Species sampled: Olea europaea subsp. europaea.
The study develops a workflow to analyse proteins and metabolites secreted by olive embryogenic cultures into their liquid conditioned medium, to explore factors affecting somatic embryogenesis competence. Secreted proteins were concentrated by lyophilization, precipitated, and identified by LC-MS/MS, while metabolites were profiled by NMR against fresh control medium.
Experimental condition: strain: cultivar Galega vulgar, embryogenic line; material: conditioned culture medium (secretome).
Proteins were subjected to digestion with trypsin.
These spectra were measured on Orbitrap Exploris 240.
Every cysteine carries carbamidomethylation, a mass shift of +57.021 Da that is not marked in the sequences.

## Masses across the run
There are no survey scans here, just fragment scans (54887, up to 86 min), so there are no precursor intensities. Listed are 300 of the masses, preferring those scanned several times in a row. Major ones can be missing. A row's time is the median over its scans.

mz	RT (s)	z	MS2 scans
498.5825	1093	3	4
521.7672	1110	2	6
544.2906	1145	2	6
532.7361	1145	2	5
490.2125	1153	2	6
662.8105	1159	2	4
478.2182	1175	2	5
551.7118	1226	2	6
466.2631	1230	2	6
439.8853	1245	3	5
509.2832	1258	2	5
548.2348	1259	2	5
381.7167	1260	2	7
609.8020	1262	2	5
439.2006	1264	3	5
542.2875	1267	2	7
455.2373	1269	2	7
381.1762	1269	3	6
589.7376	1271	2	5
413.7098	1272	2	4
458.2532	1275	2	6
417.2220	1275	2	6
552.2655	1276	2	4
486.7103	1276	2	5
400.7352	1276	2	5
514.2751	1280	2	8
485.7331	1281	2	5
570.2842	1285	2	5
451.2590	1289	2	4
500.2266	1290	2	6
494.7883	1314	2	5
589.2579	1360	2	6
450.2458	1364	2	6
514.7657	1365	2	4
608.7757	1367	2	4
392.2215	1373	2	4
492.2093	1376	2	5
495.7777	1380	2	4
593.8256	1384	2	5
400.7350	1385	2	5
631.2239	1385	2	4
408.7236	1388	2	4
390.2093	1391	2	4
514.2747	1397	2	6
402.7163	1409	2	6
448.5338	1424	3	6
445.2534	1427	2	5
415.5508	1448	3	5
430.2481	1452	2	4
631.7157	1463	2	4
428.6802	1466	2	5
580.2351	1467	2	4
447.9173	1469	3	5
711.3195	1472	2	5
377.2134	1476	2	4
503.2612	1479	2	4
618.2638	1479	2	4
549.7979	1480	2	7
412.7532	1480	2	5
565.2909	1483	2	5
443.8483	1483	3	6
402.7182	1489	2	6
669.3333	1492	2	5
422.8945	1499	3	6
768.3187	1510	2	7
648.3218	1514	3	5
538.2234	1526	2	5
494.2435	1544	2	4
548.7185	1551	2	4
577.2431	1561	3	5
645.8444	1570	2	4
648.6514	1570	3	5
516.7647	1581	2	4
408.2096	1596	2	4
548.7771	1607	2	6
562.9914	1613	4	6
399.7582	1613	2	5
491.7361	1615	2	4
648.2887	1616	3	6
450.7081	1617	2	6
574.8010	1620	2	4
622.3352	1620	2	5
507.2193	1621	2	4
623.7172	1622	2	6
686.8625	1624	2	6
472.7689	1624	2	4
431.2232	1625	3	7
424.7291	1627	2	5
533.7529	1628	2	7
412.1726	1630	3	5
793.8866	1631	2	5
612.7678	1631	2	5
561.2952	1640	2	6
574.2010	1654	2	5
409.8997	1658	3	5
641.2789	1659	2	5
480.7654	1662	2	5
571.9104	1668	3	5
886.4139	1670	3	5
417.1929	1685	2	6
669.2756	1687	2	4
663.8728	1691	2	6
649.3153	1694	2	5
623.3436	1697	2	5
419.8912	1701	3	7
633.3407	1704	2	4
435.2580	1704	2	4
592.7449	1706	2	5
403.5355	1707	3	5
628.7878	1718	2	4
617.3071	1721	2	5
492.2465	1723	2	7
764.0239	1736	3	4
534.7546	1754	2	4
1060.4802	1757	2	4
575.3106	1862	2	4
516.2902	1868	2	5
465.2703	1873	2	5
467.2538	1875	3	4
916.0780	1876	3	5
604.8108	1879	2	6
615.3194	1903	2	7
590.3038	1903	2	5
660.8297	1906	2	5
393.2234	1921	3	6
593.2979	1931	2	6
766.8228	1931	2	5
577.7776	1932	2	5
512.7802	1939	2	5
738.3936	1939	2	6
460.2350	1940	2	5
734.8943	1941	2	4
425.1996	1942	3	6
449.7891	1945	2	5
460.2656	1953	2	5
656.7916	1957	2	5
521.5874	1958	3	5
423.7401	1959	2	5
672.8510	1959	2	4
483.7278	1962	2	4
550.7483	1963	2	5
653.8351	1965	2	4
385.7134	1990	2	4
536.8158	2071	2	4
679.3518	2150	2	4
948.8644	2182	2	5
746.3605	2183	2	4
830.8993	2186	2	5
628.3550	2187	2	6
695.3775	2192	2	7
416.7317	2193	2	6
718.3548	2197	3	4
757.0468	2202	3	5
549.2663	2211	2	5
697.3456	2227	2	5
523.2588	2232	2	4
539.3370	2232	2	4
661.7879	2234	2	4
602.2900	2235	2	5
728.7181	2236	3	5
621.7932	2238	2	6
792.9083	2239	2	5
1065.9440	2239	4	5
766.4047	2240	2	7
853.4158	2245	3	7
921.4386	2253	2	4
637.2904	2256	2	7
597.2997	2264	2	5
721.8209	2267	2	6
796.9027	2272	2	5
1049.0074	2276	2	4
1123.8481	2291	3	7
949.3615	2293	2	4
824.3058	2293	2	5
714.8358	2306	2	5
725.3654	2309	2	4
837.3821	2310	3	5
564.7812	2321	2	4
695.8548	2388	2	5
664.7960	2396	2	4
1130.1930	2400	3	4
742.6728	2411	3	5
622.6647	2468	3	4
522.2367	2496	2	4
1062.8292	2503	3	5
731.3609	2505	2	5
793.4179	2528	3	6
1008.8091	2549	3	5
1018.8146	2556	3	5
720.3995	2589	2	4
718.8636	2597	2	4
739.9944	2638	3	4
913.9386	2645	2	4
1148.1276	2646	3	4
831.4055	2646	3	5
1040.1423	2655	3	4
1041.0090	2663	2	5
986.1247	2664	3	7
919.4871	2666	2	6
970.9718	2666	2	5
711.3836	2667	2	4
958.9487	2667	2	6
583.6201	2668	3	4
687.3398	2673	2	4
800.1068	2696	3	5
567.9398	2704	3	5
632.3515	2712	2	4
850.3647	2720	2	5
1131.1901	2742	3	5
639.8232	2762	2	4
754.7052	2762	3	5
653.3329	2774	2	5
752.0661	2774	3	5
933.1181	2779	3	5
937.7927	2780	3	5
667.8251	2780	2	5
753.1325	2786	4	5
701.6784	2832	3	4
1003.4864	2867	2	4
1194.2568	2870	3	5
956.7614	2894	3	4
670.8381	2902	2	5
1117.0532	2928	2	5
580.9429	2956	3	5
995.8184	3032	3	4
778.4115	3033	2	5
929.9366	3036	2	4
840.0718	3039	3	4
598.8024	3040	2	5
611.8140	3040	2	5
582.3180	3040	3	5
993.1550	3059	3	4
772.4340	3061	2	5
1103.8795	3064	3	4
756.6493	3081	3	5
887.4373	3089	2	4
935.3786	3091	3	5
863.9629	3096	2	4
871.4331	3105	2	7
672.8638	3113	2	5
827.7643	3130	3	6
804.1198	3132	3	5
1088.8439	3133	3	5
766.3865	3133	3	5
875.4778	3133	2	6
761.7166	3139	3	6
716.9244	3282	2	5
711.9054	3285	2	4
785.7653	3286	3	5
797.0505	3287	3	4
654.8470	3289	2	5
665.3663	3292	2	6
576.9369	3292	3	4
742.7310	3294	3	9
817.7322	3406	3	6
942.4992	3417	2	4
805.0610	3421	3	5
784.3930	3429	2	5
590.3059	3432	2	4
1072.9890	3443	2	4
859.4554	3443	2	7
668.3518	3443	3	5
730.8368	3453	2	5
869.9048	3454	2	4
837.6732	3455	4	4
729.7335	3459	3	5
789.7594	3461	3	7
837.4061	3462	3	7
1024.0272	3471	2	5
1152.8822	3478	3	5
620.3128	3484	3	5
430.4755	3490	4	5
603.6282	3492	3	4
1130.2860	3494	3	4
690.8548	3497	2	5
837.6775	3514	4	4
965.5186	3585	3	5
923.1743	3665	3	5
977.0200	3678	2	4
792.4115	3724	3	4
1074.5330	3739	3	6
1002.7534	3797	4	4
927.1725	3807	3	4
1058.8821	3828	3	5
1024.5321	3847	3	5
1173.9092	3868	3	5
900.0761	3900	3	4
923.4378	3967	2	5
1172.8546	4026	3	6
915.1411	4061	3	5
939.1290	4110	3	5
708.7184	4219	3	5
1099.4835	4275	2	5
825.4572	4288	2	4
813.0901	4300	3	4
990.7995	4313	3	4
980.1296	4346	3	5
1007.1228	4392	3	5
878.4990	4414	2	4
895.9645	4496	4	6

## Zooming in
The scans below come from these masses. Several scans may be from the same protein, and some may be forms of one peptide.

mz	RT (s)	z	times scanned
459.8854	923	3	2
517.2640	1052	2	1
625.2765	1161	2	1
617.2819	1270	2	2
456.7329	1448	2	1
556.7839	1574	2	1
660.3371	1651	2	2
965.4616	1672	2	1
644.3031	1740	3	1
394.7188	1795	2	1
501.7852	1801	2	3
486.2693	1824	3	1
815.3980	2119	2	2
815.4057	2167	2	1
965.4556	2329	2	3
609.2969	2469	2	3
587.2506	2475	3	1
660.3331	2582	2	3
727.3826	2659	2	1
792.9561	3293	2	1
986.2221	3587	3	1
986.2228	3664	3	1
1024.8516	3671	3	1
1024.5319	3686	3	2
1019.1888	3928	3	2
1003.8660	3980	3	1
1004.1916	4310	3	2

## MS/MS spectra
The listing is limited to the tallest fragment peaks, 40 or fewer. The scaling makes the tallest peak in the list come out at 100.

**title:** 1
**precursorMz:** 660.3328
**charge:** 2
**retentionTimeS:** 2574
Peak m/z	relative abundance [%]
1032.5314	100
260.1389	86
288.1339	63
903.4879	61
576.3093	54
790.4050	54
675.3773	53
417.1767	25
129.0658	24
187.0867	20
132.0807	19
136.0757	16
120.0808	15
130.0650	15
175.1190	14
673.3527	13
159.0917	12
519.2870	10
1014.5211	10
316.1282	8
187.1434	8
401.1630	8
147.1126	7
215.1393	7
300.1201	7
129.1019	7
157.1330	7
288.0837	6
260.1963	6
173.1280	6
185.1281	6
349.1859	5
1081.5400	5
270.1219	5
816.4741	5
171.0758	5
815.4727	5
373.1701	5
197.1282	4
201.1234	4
Peptide call: TWELDVGGLSSR (confidence 99%)
From: DUF7705 domain-containing protein (OLEA9_A024198, A0A8S0PKW8)
Fragment matches: 159.0917 is immonium W, 173.1280 is int LS-CO, 175.1190 is y1, 201.1234 is int LS, 260.1389 is a2, 270.1219 is b2-H2O, 288.1339 is b2, 316.1282 is int WE, 349.1859 is y3, 417.1767 is b3, 519.2870 is y5, 576.3093 is y6, 675.3773 is y7, 790.4050 is y8, 903.4879 is y9, 1014.5211 is y10-H2O, 1032.5314 is y10

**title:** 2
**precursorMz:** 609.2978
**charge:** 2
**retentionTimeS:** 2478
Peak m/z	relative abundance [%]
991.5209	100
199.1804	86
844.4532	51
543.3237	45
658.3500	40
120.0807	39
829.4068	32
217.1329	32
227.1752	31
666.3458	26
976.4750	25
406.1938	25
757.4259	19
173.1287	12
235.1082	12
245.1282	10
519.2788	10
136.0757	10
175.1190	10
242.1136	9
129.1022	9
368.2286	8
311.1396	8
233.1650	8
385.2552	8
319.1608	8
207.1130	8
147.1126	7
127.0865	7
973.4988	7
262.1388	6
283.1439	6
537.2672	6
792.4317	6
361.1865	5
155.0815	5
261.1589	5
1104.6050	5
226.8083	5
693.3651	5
Peptide call: SGPFYFISGN[+0.9840]K (confidence 98%)
From: Early nodulin 2 (OLEA9_A033048, A0A8S0V1V7)
Fragment matches: 120.0807 is immonium F, 129.1022 is y1-H2O, 136.0757 is immonium Y, 147.1126 is y1, 242.1136 is b3, 262.1388 is y2, 319.1608 is y3, 406.1938 is y4, 519.2788 is y5, 537.2672 is y9++, 666.3458 is y6, 829.4068 is y7, 976.4750 is y8

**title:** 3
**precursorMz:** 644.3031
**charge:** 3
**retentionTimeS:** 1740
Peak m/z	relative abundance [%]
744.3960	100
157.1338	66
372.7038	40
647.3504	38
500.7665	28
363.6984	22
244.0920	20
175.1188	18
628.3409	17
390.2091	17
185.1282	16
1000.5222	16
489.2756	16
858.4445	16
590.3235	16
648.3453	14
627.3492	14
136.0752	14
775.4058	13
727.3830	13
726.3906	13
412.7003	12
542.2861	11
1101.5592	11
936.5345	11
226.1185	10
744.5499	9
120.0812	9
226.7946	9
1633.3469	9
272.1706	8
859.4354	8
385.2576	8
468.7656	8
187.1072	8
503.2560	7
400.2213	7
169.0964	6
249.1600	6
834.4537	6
Peptide call: AIN[+0.9840]GALECDGANPGTVNTR (confidence 85%)
From: Endochitinase EP3-like (OLEA9_A106107, A0A8S0PYB4)
Fragment matches: 157.1338 is a2, 175.1188 is y1, 185.1282 is b2, 244.0920 is int N[+0.9840]GA, 363.6984 is y7-H2O++, 372.7038 is y7++, 390.2091 is y3, 489.2756 is y4, 590.3235 is y5, 647.3504 is y6, 726.3906 is y7-H2O, 727.3830 is y7-NH3, 744.3960 is y7, 858.4445 is y8

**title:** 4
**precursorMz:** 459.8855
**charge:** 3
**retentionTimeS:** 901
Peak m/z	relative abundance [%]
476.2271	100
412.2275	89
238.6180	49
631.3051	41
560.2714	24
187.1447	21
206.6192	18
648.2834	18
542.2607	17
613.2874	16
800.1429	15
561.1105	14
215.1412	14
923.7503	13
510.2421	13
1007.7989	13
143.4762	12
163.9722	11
Peptide call: KDASASAVGDPGM[+15.9949]R (confidence 50%) or KDASASAVGDP[+15.9949]GMR (confidence 40%)
The fragments leave the site open.
From: DUF7705 domain-containing protein (OLEA9_A024198, A0A8S0PKW8)
Fragment matches for the leading candidate: 206.6192 is y4-CH4SO++, 238.6180 is y4++, 412.2275 is y4-CH4SO, 476.2271 is y4, 542.2607 is b6-H2O, 560.2714 is b6, 613.2874 is b7-H2O, 631.3051 is b7, 648.2834 is y6

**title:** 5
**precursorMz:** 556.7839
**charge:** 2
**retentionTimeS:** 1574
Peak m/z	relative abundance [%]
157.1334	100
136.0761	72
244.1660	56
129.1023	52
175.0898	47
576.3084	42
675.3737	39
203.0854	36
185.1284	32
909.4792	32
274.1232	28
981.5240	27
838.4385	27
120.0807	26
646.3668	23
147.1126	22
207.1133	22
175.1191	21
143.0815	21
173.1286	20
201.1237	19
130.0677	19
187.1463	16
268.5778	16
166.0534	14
Peptide call: MAAYVSNLSR isolated at M+1 (confidence 99%)
From: 21 kDa -like (OLEA9_A089263, A0A8S0TV39)
Fragment matches: 136.0761 is immonium Y, 143.0815 is int AA, 173.1286 is int LS-CO, 175.0898 is a2, 175.1191 is y1, 201.1237 is int LS, 203.0854 is b2, 274.1232 is b3, 576.3084 is y5, 675.3737 is y6, 838.4385 is y7, 909.4792 is y8

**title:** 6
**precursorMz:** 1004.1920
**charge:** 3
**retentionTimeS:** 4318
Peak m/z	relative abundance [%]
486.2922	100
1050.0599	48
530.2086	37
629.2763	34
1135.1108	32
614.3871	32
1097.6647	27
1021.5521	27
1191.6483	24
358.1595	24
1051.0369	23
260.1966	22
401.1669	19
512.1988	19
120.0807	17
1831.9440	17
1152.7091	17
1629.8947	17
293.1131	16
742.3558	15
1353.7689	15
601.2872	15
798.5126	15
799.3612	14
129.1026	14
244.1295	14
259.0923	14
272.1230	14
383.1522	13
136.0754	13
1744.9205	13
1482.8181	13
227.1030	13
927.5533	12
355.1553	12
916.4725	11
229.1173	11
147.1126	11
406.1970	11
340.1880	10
Peptide call: N[+0.9840]GVEEVLGLGPLSDFEQQGLEALKPELK (confidence 98%)
From: Malate dehydrogenase (OLEA9_A015830, A0A8S0USN8)
Fragment matches: 120.0807 is immonium F, 129.1026 is y1-H2O, 147.1126 is y1, 227.1030 is int PE, 229.1173 is int VE, 244.1295 is a3, 259.0923 is int EE, 260.1966 is y2, 272.1230 is b3, 340.1880 is int PEL, 358.1595 is int VEE, 383.1522 is b4-H2O, 401.1669 is b4, 486.2922 is y4, 512.1988 is b5-H2O, 530.2086 is b5, 601.2872 is a6, 614.3871 is y5, 629.2763 is b6, 742.3558 is b7, 798.5126 is y7, 916.4725 is y16++, 927.5533 is y8, 1021.5521 is y18++, 1050.0599 is y19++, 1097.6647 is y10, 1135.1108 is y21++, 1191.6483 is y22++, 1353.7689 is y12, 1482.8181 is y13, 1629.8947 is y14, 1744.9205 is y15, 1831.9440 is y16

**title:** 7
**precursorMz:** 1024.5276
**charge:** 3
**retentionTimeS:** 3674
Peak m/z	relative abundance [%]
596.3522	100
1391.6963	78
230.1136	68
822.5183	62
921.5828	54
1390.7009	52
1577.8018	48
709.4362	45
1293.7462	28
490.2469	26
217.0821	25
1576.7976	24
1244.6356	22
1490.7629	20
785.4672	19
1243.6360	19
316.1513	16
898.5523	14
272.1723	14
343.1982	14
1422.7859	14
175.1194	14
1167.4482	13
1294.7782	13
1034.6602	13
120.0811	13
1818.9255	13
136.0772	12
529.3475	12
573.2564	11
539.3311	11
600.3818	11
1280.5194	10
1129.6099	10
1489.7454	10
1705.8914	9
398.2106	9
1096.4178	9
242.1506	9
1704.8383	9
Peptide call: SEVAGFM[+15.9949]GEDQLGQALEGSDIVIIPAGVPR (confidence 90%)
From: Malate dehydrogenase (OLEA9_A015830, A0A8S0USN8)
Fragment matches: 120.0811 is immonium F, 175.1194 is y1, 217.0821 is b2, 242.1506 is int QL, 272.1723 is y2, 316.1513 is b3, 573.2564 is b6-H2O, 596.3522 is y6, 709.4362 is y7, 822.5183 is y8, 921.5828 is y9, 1034.6602 is y10, 1167.4482 is b11, 1293.7462 is y13, 1422.7859 is y14

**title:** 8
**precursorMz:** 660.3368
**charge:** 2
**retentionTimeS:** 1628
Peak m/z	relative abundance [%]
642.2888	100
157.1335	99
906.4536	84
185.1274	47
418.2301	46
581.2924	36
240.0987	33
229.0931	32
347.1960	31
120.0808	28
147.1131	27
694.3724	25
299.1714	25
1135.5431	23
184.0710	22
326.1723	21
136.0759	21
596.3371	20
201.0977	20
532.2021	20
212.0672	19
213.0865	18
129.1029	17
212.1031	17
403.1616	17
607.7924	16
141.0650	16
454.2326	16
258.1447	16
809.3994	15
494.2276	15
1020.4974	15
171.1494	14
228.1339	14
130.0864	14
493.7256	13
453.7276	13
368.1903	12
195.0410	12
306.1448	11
Peptide call: ALNNPDLYAAEK isolated at M+1 (confidence 99%)
From: DUF7705 domain-containing protein (OLEA9_A024198, A0A8S0PKW8)
Fragment matches: 129.1029 is y1-H2O, 130.0864 is y1-NH3, 136.0759 is immonium Y, 147.1131 is y1, 157.1335 is a2, 185.1274 is b2, 201.0977 is int NN-CO, 212.1031 is int NP, 213.0865 is int PD, 228.1339 is int LN, 229.0931 is int NN, 258.1447 is y2-H2O, 299.1714 is b3, 306.1448 is int YAA, 326.1723 is int PDL, 347.1960 is y3, 418.2301 is y4, 453.7276 is y8++, 454.2326 is y8++ isotope, 581.2924 is y5, 694.3724 is y6, 809.3994 is y7, 906.4536 is y8, 1020.4974 is y9

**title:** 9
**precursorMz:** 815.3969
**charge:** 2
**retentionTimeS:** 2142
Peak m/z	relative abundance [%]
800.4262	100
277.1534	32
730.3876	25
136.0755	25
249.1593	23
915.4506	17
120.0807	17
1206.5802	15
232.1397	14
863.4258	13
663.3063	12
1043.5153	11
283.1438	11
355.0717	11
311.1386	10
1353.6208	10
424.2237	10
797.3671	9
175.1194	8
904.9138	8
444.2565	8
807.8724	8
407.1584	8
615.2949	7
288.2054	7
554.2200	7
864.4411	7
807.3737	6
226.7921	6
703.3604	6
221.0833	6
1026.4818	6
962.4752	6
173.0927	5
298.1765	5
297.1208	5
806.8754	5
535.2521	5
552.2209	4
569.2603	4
Peptide call: LYFYQDPGTTPATR (confidence 99%)
From: DUF7705 domain-containing protein (OLEA9_A024198, A0A8S0PKW8)
Fragment matches: 120.0807 is immonium F, 136.0755 is immonium Y, 173.0927 is int AT, 175.1194 is y1, 249.1593 is a2, 277.1534 is b2, 283.1438 is int YF-CO, 311.1386 is int YF, 407.1584 is int YQD, 424.2237 is b3, 444.2565 is y4, 703.3604 is y7, 800.4262 is y8, 806.8754 is precursor-NH3++, 807.3737 is precursor-NH3++ isotope, 807.8724 is precursor-NH3++ 2nd isotope, 915.4506 is y9, 1026.4818 is y10-NH3, 1043.5153 is y10, 1206.5802 is y11, 1353.6208 is y12

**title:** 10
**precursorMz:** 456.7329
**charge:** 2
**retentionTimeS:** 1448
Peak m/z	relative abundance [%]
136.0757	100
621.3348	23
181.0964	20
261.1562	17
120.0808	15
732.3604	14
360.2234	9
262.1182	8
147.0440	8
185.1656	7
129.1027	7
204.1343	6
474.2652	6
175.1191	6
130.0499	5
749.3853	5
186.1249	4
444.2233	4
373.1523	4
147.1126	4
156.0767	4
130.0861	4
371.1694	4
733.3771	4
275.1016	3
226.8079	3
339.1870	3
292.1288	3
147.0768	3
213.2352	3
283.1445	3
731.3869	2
Peptide call: YQFNVGGK (confidence 99%)
From: Early nodulin 2 (OLEA9_A033048, A0A8S0V1V7)
Fragment matches: 120.0808 is immonium F, 129.1027 is y1-H2O, 130.0861 is y1-NH3, 136.0757 is immonium Y, 147.1126 is y1, 186.1249 is y2-H2O, 204.1343 is y2, 261.1562 is y3, 262.1182 is int FN, 275.1016 is b2-NH3, 292.1288 is b2, 360.2234 is y4, 474.2652 is y5, 621.3348 is y6, 732.3604 is y7-NH3

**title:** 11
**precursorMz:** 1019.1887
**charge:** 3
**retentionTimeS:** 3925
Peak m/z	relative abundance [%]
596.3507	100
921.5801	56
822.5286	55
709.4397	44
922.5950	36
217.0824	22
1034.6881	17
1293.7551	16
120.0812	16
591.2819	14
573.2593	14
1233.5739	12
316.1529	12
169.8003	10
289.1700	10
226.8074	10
Compared with scan 7, the neutral mass is about 16.02 Da lighter. Shared peaks include that scan's b2, b3, y6, y7, y8, y9 and y13.
Peptide call: SEVAGFMGEDQLGQALEGSDIVIIPAGVPR (confidence 90%)
From: Malate dehydrogenase (OLEA9_A015830, A0A8S0USN8)
Fragment matches: 120.0812 is immonium F, 217.0824 is b2, 316.1529 is b3, 573.2593 is b6-H2O, 591.2819 is b6, 596.3507 is y6, 709.4397 is y7, 822.5286 is y8, 921.5801 is y9, 1034.6881 is y10, 1293.7551 is y13

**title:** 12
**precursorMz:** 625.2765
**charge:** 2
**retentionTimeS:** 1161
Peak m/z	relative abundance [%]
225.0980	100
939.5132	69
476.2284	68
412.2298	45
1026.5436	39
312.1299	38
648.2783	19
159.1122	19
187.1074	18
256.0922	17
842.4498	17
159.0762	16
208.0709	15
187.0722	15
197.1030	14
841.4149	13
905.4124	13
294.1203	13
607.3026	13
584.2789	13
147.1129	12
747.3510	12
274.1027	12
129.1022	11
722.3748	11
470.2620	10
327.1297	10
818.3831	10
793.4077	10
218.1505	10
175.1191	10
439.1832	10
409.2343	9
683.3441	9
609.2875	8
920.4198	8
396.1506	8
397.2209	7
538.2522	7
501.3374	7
Peptide call: DASASAVGDPGM[+15.9949]R (confidence 95%) or DASASAVGDP[+15.9949]GMR (confidence 5%)
The fragments leave the site open.
From: DUF7705 domain-containing protein (OLEA9_A024198, A0A8S0PKW8)
Fragment matches for the leading candidate: 159.0762 is a2, 175.1191 is y1, 187.0722 is b2, 256.0922 is b3-H2O, 274.1027 is b3, 327.1297 is b4-H2O, 412.2298 is y4-CH4SO, 476.2284 is y4, 584.2789 is y6-CH4SO, 648.2783 is y6, 683.3441 is y7-CH4SO, 747.3510 is y7, 818.3831 is y8, 841.4149 is y9-CH4SO, 905.4124 is y9

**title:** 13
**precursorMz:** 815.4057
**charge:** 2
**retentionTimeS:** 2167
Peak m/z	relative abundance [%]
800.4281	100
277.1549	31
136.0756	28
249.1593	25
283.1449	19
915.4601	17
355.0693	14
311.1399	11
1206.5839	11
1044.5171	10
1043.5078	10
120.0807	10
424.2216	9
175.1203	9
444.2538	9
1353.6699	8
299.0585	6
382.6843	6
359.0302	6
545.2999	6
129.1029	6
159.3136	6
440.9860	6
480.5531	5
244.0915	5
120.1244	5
The same precursor as scan 9 and at about the same time. The peaks in common include that scan's b2, b3, y1, y4, y8, y9, y10 and y11.
Peptide call: LYFYQDPGTTPATR (confidence 90%)
From: DUF7705 domain-containing protein (OLEA9_A024198, A0A8S0PKW8)
Fragment matches: 120.0807 is immonium F, 136.0756 is immonium Y, 175.1203 is y1, 244.0915 is int QD, 249.1593 is a2, 277.1549 is b2, 283.1449 is int YF-CO, 311.1399 is int YF, 424.2216 is b3, 444.2538 is y4, 545.2999 is y5, 800.4281 is y8, 915.4601 is y9, 1043.5078 is y10, 1044.5171 is y10 isotope, 1206.5839 is y11, 1353.6699 is y12

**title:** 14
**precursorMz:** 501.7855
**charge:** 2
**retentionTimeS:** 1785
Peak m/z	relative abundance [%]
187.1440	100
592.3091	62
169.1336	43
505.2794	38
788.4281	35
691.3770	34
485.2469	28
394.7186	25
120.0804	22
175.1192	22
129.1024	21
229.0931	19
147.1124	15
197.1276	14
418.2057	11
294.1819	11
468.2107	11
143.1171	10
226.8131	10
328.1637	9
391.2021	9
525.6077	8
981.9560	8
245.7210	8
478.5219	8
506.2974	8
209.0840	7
Peptide call: TLPVSPNFK (confidence 98%)
From: DUF7705 domain-containing protein (OLEA9_A024198, A0A8S0PKW8)
Fragment matches: 120.0804 is immonium F, 129.1024 is y1-H2O, 147.1124 is y1, 187.1440 is a2, 197.1276 is b2-H2O, 294.1819 is y2, 391.2021 is y3-NH3, 394.7186 is y7++, 505.2794 is y4, 592.3091 is y5, 691.3770 is y6, 788.4281 is y7

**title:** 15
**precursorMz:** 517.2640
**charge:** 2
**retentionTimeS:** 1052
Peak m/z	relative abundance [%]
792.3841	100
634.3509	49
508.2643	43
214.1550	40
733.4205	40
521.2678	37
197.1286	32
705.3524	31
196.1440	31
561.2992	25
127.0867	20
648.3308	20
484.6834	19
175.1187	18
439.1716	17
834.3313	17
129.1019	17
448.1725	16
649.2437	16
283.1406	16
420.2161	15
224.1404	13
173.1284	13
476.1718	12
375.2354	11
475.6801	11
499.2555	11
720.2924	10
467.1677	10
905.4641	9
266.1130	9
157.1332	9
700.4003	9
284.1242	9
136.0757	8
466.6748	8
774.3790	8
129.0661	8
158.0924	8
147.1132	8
Peptide call: QLSGSGESLR (confidence 90%)
From: 21 kDa -like (OLEA9_A089263, A0A8S0TV39)
Fragment matches: 158.0924 is y1-NH3, 175.1187 is y1, 214.1550 is a2, 224.1404 is b2-H2O, 375.2354 is y3, 508.2643 is precursor-H2O++, 561.2992 is y5, 648.3308 is y6, 705.3524 is y7, 774.3790 is y8-H2O, 792.3841 is y8, 905.4641 is y9

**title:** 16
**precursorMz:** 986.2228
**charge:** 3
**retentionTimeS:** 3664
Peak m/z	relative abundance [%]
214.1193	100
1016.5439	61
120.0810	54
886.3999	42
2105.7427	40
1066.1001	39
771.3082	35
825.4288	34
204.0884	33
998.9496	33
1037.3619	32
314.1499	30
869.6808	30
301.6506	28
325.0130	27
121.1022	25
Peptide call: VNVAEVNVPVVGGHAGITILPLFSQATPR isolated at M+1 (confidence 55%)
From: Malate dehydrogenase (OLEA9_A015830, A0A8S0USN8), if the peptide is right
Fragment matches: 120.0810 is immonium F, 214.1193 is b2, 1016.5439 is y9, 1066.1001 is y21++

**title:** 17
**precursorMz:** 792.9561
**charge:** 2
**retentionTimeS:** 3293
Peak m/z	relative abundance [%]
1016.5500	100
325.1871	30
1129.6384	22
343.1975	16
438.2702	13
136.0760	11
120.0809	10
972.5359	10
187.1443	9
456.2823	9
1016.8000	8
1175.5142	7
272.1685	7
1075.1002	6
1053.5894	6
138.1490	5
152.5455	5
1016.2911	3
Peptide call: AGITILPLFSQATPR (confidence 90%)
From: Malate dehydrogenase (OLEA9_A015830, A0A8S0USN8)
Fragment matches: 120.0809 is immonium F, 272.1685 is y2, 325.1871 is b4-H2O, 343.1975 is b4, 438.2702 is b5-H2O, 456.2823 is b5, 1016.5500 is y9, 1129.6384 is y10

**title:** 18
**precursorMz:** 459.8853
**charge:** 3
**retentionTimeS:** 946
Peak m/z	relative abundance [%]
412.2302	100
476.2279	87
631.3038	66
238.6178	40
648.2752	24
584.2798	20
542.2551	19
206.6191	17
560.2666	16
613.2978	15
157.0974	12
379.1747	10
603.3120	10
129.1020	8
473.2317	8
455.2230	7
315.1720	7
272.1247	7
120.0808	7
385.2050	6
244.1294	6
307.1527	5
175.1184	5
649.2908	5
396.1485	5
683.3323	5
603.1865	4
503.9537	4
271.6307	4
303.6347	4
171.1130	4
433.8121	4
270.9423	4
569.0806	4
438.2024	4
Compared with scan 12, the neutral mass is about 128.10 Da heavier. Recurring here: scan 12's y1, y4 and y6.
Peptide call: KDASASAVGDPGM[+15.9949]R (confidence 85%) or KDASASAVGDP[+15.9949]GMR (confidence 15%)
The fragments leave the site open.
From: DUF7705 domain-containing protein (OLEA9_A024198, A0A8S0PKW8)
Fragment matches for the leading candidate: 129.1020 is int VG-CO, 157.0974 is int VG, 171.1130 is int AV, 175.1184 is y1, 206.6191 is y4-CH4SO++, 238.6178 is y4++, 244.1294 is b2, 271.6307 is b6-H2O++, 272.1247 is b6-NH3++, 307.1527 is b7-H2O++, 379.1747 is y3, 412.2302 is y4-CH4SO, 455.2230 is b5-H2O, 473.2317 is b5, 476.2279 is y4, 542.2551 is b6-H2O, 560.2666 is b6, 584.2798 is y6-CH4SO, 603.3120 is a7, 613.2978 is b7-H2O, 631.3038 is b7, 648.2752 is y6

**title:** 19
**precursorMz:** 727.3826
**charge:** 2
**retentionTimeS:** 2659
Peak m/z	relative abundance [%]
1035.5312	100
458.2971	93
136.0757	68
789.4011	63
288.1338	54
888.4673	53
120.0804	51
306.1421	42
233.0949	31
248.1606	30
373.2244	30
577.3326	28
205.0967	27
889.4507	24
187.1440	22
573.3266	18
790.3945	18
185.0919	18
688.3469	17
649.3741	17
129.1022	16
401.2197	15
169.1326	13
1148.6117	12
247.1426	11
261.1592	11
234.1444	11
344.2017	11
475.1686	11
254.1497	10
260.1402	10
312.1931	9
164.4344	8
Peptide call: FGTIFVTDDPITK (confidence 99%)
From: Dirigent protein (OLEA9_A117819, A0A8S0UN02)
Fragment matches: 120.0804 is immonium F, 129.1022 is y1-H2O, 205.0967 is b2, 247.1426 is int FV, 248.1606 is y2, 261.1592 is int IF, 288.1338 is b3-H2O, 306.1421 is b3, 312.1931 is int PIT, 401.2197 is b4-H2O, 458.2971 is y4, 573.3266 is y5, 688.3469 is y6, 789.4011 is y7, 888.4673 is y8, 1035.5312 is y9, 1148.6117 is y10

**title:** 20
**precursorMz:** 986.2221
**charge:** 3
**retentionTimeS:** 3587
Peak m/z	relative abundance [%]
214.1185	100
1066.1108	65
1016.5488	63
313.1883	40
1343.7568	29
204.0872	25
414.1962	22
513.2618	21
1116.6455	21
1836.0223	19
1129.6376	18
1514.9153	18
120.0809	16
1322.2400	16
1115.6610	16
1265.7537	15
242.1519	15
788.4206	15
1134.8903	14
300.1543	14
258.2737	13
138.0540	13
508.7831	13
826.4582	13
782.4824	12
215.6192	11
Peptide call: VNVAEVNVPVVGGHAGITILPLFSQATPR isolated at M+1 (confidence 90%)
From: Malate dehydrogenase (OLEA9_A015830, A0A8S0USN8)
Fragment matches: 120.0809 is immonium F, 214.1185 is b2, 242.1519 is int AGI, 300.1543 is int VAE, 313.1883 is b3, 508.7831 is y9++, 513.2618 is b5, 788.4206 is y7-H2O, 1016.5488 is y9, 1066.1108 is y21++, 1115.6610 is y22++, 1129.6376 is y10, 1322.2400 is y26++, 1343.7568 is y12, 1836.0223 is y18

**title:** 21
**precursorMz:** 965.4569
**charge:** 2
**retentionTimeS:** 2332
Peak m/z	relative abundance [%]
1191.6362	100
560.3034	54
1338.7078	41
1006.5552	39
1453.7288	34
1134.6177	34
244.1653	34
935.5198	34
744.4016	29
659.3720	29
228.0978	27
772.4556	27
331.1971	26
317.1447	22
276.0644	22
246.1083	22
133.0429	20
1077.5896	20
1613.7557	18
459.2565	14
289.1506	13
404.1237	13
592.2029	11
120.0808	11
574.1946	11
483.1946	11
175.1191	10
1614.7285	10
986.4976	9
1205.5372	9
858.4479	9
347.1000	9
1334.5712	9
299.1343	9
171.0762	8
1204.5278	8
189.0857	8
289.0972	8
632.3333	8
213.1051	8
Against scan 3, the neutral mass is about 0.99 Da lighter. Recurring here: that scan's y1, y7 and y8.
Peptide call: AINGALECDGANPGTVNTR (confidence 60%)
From: Endochitinase EP3-like (OLEA9_A106107, A0A8S0PYB4), if the peptide is right
Fragment matches: 133.0429 is immonium C(cam), 175.1191 is y1, 744.4016 is y7, 858.4479 is y8, 986.4976 is y10, 1613.7557 is y16-H2O, 1614.7285 is y16-NH3

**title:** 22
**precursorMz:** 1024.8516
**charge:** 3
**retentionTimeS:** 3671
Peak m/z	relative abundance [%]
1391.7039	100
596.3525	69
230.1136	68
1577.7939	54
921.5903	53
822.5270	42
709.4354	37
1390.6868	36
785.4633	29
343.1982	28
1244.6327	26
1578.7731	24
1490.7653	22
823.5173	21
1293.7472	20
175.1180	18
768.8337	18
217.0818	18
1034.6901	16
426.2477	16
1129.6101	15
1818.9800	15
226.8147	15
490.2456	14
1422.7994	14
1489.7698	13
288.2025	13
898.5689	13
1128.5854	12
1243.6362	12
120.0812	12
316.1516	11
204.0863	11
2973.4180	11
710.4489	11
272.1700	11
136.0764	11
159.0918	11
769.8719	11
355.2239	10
Peptide call: SEVAGFM[+15.9949]GEDQLGQALEGSDIVIIPAGVPR isolated at M+1 (confidence 90%)
From: Malate dehydrogenase (OLEA9_A015830, A0A8S0USN8)
Fragment matches: 120.0812 is immonium F, 175.1180 is y1, 217.0818 is b2, 272.1700 is y2, 316.1516 is b3, 355.2239 is y7++, 596.3525 is y6, 709.4354 is y7, 822.5270 is y8, 921.5903 is y9, 1034.6901 is y10, 1293.7472 is y13, 1422.7994 is y14

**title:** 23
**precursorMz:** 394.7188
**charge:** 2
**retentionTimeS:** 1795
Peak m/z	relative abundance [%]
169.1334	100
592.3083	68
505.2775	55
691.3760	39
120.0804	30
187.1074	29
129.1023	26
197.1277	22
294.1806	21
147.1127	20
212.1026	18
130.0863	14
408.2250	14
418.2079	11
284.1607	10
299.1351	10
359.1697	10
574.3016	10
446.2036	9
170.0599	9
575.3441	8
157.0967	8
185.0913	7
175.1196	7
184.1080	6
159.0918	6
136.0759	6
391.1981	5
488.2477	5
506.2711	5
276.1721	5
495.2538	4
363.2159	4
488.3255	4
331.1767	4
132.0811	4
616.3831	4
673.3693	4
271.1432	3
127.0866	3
Against scan 14, the neutral mass is about 214.13 Da lighter. The peaks in common include that scan's y1, y2, y4, y5 and y6.
Peptide call: PVSPNFK (confidence 99%)
From: DUF7705 domain-containing protein (OLEA9_A024198, A0A8S0PKW8)
Fragment matches: 120.0804 is immonium F, 129.1023 is y1-H2O, 130.0863 is y1-NH3, 147.1127 is y1, 157.0967 is int SP-CO, 169.1334 is a2, 184.1080 is int PN-CO, 185.0913 is int SP, 187.1074 is int VS, 197.1277 is b2, 212.1026 is int PN, 276.1721 is y2-H2O, 284.1607 is b3, 294.1806 is y2, 299.1351 is int SPN, 359.1697 is int PNF, 391.1981 is y3-NH3, 408.2250 is y3, 446.2036 is int SPNF, 488.2477 is y4-NH3, 495.2538 is b5, 505.2775 is y4, 574.3016 is y5-H2O, 592.3083 is y5, 673.3693 is y6-H2O, 691.3760 is y6

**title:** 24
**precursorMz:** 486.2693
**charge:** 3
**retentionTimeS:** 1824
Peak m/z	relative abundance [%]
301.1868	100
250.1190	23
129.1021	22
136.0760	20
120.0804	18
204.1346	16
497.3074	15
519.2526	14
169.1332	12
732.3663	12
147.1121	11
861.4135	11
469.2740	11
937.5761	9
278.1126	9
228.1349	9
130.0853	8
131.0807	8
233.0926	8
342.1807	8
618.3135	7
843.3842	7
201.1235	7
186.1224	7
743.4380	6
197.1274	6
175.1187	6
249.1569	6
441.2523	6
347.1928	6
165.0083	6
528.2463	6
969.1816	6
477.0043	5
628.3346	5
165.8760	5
Peptide call: NYNKPPFVPVPGK (confidence 99%)
From: Early nodulin 2 (OLEA9_A033048, A0A8S0V1V7)
Fragment matches: 120.0804 is immonium F, 129.1021 is y1-H2O, 130.0853 is y1-NH3, 136.0760 is immonium Y, 147.1121 is y1, 169.1332 is int VP-CO, 186.1224 is y2-H2O, 197.1274 is int VP, 204.1346 is y2, 249.1569 is y5++, 250.1190 is a2, 278.1126 is b2, 301.1868 is y3, 342.1807 is int PPF, 469.2740 is y9++, 497.3074 is y5, 743.4380 is y7, 861.4135 is b7

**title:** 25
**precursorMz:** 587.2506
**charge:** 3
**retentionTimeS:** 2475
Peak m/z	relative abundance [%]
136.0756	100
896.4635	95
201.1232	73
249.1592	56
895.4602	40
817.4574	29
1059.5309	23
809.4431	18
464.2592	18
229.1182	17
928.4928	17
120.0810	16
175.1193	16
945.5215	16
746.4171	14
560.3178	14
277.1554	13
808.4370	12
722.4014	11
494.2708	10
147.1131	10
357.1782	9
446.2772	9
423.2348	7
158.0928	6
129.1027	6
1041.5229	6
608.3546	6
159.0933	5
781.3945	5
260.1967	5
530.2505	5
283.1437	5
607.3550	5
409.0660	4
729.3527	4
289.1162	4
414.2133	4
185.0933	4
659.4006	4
Peptide call: no reliable match
Some peaks fit a peptide that may have been co-isolated: LYSSNLATFR (2+), giving 175.1193 is y1, 277.1554 is b2, 423.2348 is y3, 494.2708 is y4, 607.3550 is y5, 808.4370 is y7, 895.4602 is y8

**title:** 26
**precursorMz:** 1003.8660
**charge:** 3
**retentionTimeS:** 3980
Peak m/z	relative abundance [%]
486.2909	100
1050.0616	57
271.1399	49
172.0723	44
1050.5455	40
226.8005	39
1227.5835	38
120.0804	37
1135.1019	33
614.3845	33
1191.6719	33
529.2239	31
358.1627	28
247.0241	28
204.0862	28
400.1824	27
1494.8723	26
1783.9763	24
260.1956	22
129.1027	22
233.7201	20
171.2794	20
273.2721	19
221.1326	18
Relative to scan 6, this peptide measures about 0.98 Da lighter. The peaks in common include that scan's y2, y4, y5, y19++ and y21++. Shifted by that mass: scan 6's b3 to 271.1399, b4 to 400.1824, b5 to 529.2239.
Peptide call: NGVEEVLGLGPLSDFEQQGLEALKPELK (confidence 90%)
From: Malate dehydrogenase (OLEA9_A015830, A0A8S0USN8)
Fragment matches: 120.0804 is immonium F, 129.1027 is y1-H2O, 172.0723 is b2, 260.1956 is y2, 271.1399 is b3, 358.1627 is int VEE, 400.1824 is b4, 486.2909 is y4, 529.2239 is b5, 614.3845 is y5, 1050.0616 is y19++, 1135.1019 is y21++

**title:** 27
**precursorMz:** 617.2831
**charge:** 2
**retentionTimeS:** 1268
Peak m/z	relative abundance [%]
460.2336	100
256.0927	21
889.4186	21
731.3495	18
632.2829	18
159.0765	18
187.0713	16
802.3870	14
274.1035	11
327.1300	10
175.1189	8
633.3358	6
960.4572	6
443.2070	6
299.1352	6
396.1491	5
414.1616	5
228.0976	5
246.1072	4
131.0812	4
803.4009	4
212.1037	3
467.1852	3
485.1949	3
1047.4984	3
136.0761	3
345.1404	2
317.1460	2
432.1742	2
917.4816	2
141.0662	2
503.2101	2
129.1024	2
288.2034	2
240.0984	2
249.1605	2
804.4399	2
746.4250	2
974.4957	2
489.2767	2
Relative to scan 12, this peptide measures about 15.99 Da lighter. The peaks in common include that scan's b2, b3 and y1. Shifted by that mass: that scan's y4 to 460.2336, y6 to 632.2829, y7 to 731.3495, y8 to 802.3870, y9 to 889.4186.
Peptide call: DASASAVGDPGMR (confidence 99%)
From: DUF7705 domain-containing protein (OLEA9_A024198, A0A8S0PKW8)
Fragment matches: 159.0765 is a2, 175.1189 is y1, 187.0713 is b2, 246.1072 is a3, 256.0927 is b3-H2O, 274.1035 is b3, 317.1460 is a4, 327.1300 is b4-H2O, 345.1404 is b4, 414.1616 is b5-H2O, 432.1742 is b5, 443.2070 is y4-NH3, 460.2336 is y4, 485.1949 is b6-H2O, 503.2101 is b6, 632.2829 is y6, 731.3495 is y7, 802.3870 is y8, 889.4186 is y9, 960.4572 is y10, 1047.4984 is y11

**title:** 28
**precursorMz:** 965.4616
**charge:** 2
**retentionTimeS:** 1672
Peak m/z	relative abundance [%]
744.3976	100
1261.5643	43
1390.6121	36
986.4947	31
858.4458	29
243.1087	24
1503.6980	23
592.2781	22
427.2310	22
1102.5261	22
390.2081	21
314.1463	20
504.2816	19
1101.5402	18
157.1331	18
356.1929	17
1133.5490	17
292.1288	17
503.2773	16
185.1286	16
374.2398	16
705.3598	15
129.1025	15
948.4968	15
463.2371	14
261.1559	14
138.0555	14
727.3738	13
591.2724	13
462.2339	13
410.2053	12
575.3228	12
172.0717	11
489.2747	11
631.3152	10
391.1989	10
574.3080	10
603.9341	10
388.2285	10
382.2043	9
Compared with scan 3, this peptide measures about 0.98 Da lighter. Recurring here: that scan's b2, y3, y4, y7 and y8.
Peptide call: AINGALECDGANPGTVNTR (confidence 99%)
From: Endochitinase EP3-like (OLEA9_A106107, A0A8S0PYB4)
Fragment matches: 157.1331 is a2, 172.0717 is int NG, 185.1286 is b2, 243.1087 is int NGA, 356.1929 is b4, 390.2081 is y3, 410.2053 is b5-NH3, 427.2310 is b5, 489.2747 is y4, 727.3738 is y7-NH3, 744.3976 is y7, 858.4458 is y8, 986.4947 is y10, 1101.5402 is y11, 1261.5643 is y12, 1390.6121 is y13, 1503.6980 is y14

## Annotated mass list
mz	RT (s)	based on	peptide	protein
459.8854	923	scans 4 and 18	KDASASAVGDPGM[+15.9949]R (site uncertain)	DUF7705 domain-containing protein (A0A8S0PKW8)
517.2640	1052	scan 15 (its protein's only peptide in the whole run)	QLSGSGESLR	21 kDa -like (A0A8S0TV39) (rests on one peptide)
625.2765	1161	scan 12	DASASAVGDPGM[+15.9949]R (site uncertain)	DUF7705 domain-containing protein (A0A8S0PKW8)
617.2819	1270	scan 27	DASASAVGDPGMR	DUF7705 domain-containing protein (A0A8S0PKW8)
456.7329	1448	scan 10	YQFNVGGK	Early nodulin 2 (A0A8S0V1V7)
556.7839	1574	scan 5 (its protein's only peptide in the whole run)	MAAYVSNLSR isolated at M+1	21 kDa -like (A0A8S0TV39) (rests on one peptide)
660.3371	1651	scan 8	ALNNPDLYAAEK isolated at M+1	DUF7705 domain-containing protein (A0A8S0PKW8)
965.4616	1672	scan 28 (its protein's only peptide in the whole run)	AINGALECDGANPGTVNTR	Endochitinase EP3-like (A0A8S0PYB4) (rests on one peptide)
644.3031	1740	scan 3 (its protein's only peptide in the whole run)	AIN[+0.9840]GALECDGANPGTVNTR	Endochitinase EP3-like (A0A8S0PYB4) (rests on one peptide)
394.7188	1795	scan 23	PVSPNFK	DUF7705 domain-containing protein (A0A8S0PKW8)
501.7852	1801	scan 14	TLPVSPNFK	DUF7705 domain-containing protein (A0A8S0PKW8)
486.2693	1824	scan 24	NYNKPPFVPVPGK	Early nodulin 2 (A0A8S0V1V7)
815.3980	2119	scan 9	LYFYQDPGTTPATR	DUF7705 domain-containing protein (A0A8S0PKW8)
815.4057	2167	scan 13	LYFYQDPGTTPATR	DUF7705 domain-containing protein (A0A8S0PKW8)
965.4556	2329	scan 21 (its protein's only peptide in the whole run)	AINGALECDGANPGTVNTR (uncertain)	Endochitinase EP3-like (A0A8S0PYB4), if the peptide is right (rests on one peptide)
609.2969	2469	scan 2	SGPFYFISGN[+0.9840]K	Early nodulin 2 (A0A8S0V1V7)
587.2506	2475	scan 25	unknown	-
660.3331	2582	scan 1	TWELDVGGLSSR	DUF7705 domain-containing protein (A0A8S0PKW8)
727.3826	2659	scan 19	FGTIFVTDDPITK	Dirigent protein (A0A8S0UN02)
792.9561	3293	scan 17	AGITILPLFSQATPR	Malate dehydrogenase (A0A8S0USN8)
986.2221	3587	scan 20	VNVAEVNVPVVGGHAGITILPLFSQATPR isolated at M+1	Malate dehydrogenase (A0A8S0USN8)
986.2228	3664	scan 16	VNVAEVNVPVVGGHAGITILPLFSQATPR isolated at M+1 (uncertain)	Malate dehydrogenase (A0A8S0USN8), if the peptide is right
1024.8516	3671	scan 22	SEVAGFM[+15.9949]GEDQLGQALEGSDIVIIPAGVPR isolated at M+1	Malate dehydrogenase (A0A8S0USN8)
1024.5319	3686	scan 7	SEVAGFM[+15.9949]GEDQLGQALEGSDIVIIPAGVPR	Malate dehydrogenase (A0A8S0USN8)
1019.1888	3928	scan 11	SEVAGFMGEDQLGQALEGSDIVIIPAGVPR	Malate dehydrogenase (A0A8S0USN8)
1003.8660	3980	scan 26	NGVEEVLGLGPLSDFEQQGLEALKPELK	Malate dehydrogenase (A0A8S0USN8)
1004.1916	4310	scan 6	N[+0.9840]GVEEVLGLGPLSDFEQQGLEALKPELK	Malate dehydrogenase (A0A8S0USN8)

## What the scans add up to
- Scans 1, 4, 8, 9, 12, 13, 14, 18, 23 and 27: 7 peptides of DUF7705 domain-containing protein (OLEA9_A024198, A0A8S0PKW8). These scans cover residues 25-38, 102-113, 260-268 and 416-441 of its 473 residues.
- Scans 2, 10 and 24: 3 peptides of Early nodulin 2 (OLEA9_A033048, A0A8S0V1V7). These scans cover residues 21-28, 97-107 and 125-137 of its 380 residues.
- Scans 5 and 15: 2 peptides of 21 kDa -like (OLEA9_A089263, A0A8S0TV39). These scans cover residues 92-101 and 138-147 of its 211 residues.
- Scans 6, 7, 11, 17, 20, 22 and 26: 4 peptides of Malate dehydrogenase (OLEA9_A015830, A0A8S0USN8). These scans cover residues 87-116, 199-227 and 309-336 of its 349 residues. Scan 16 may belong here too.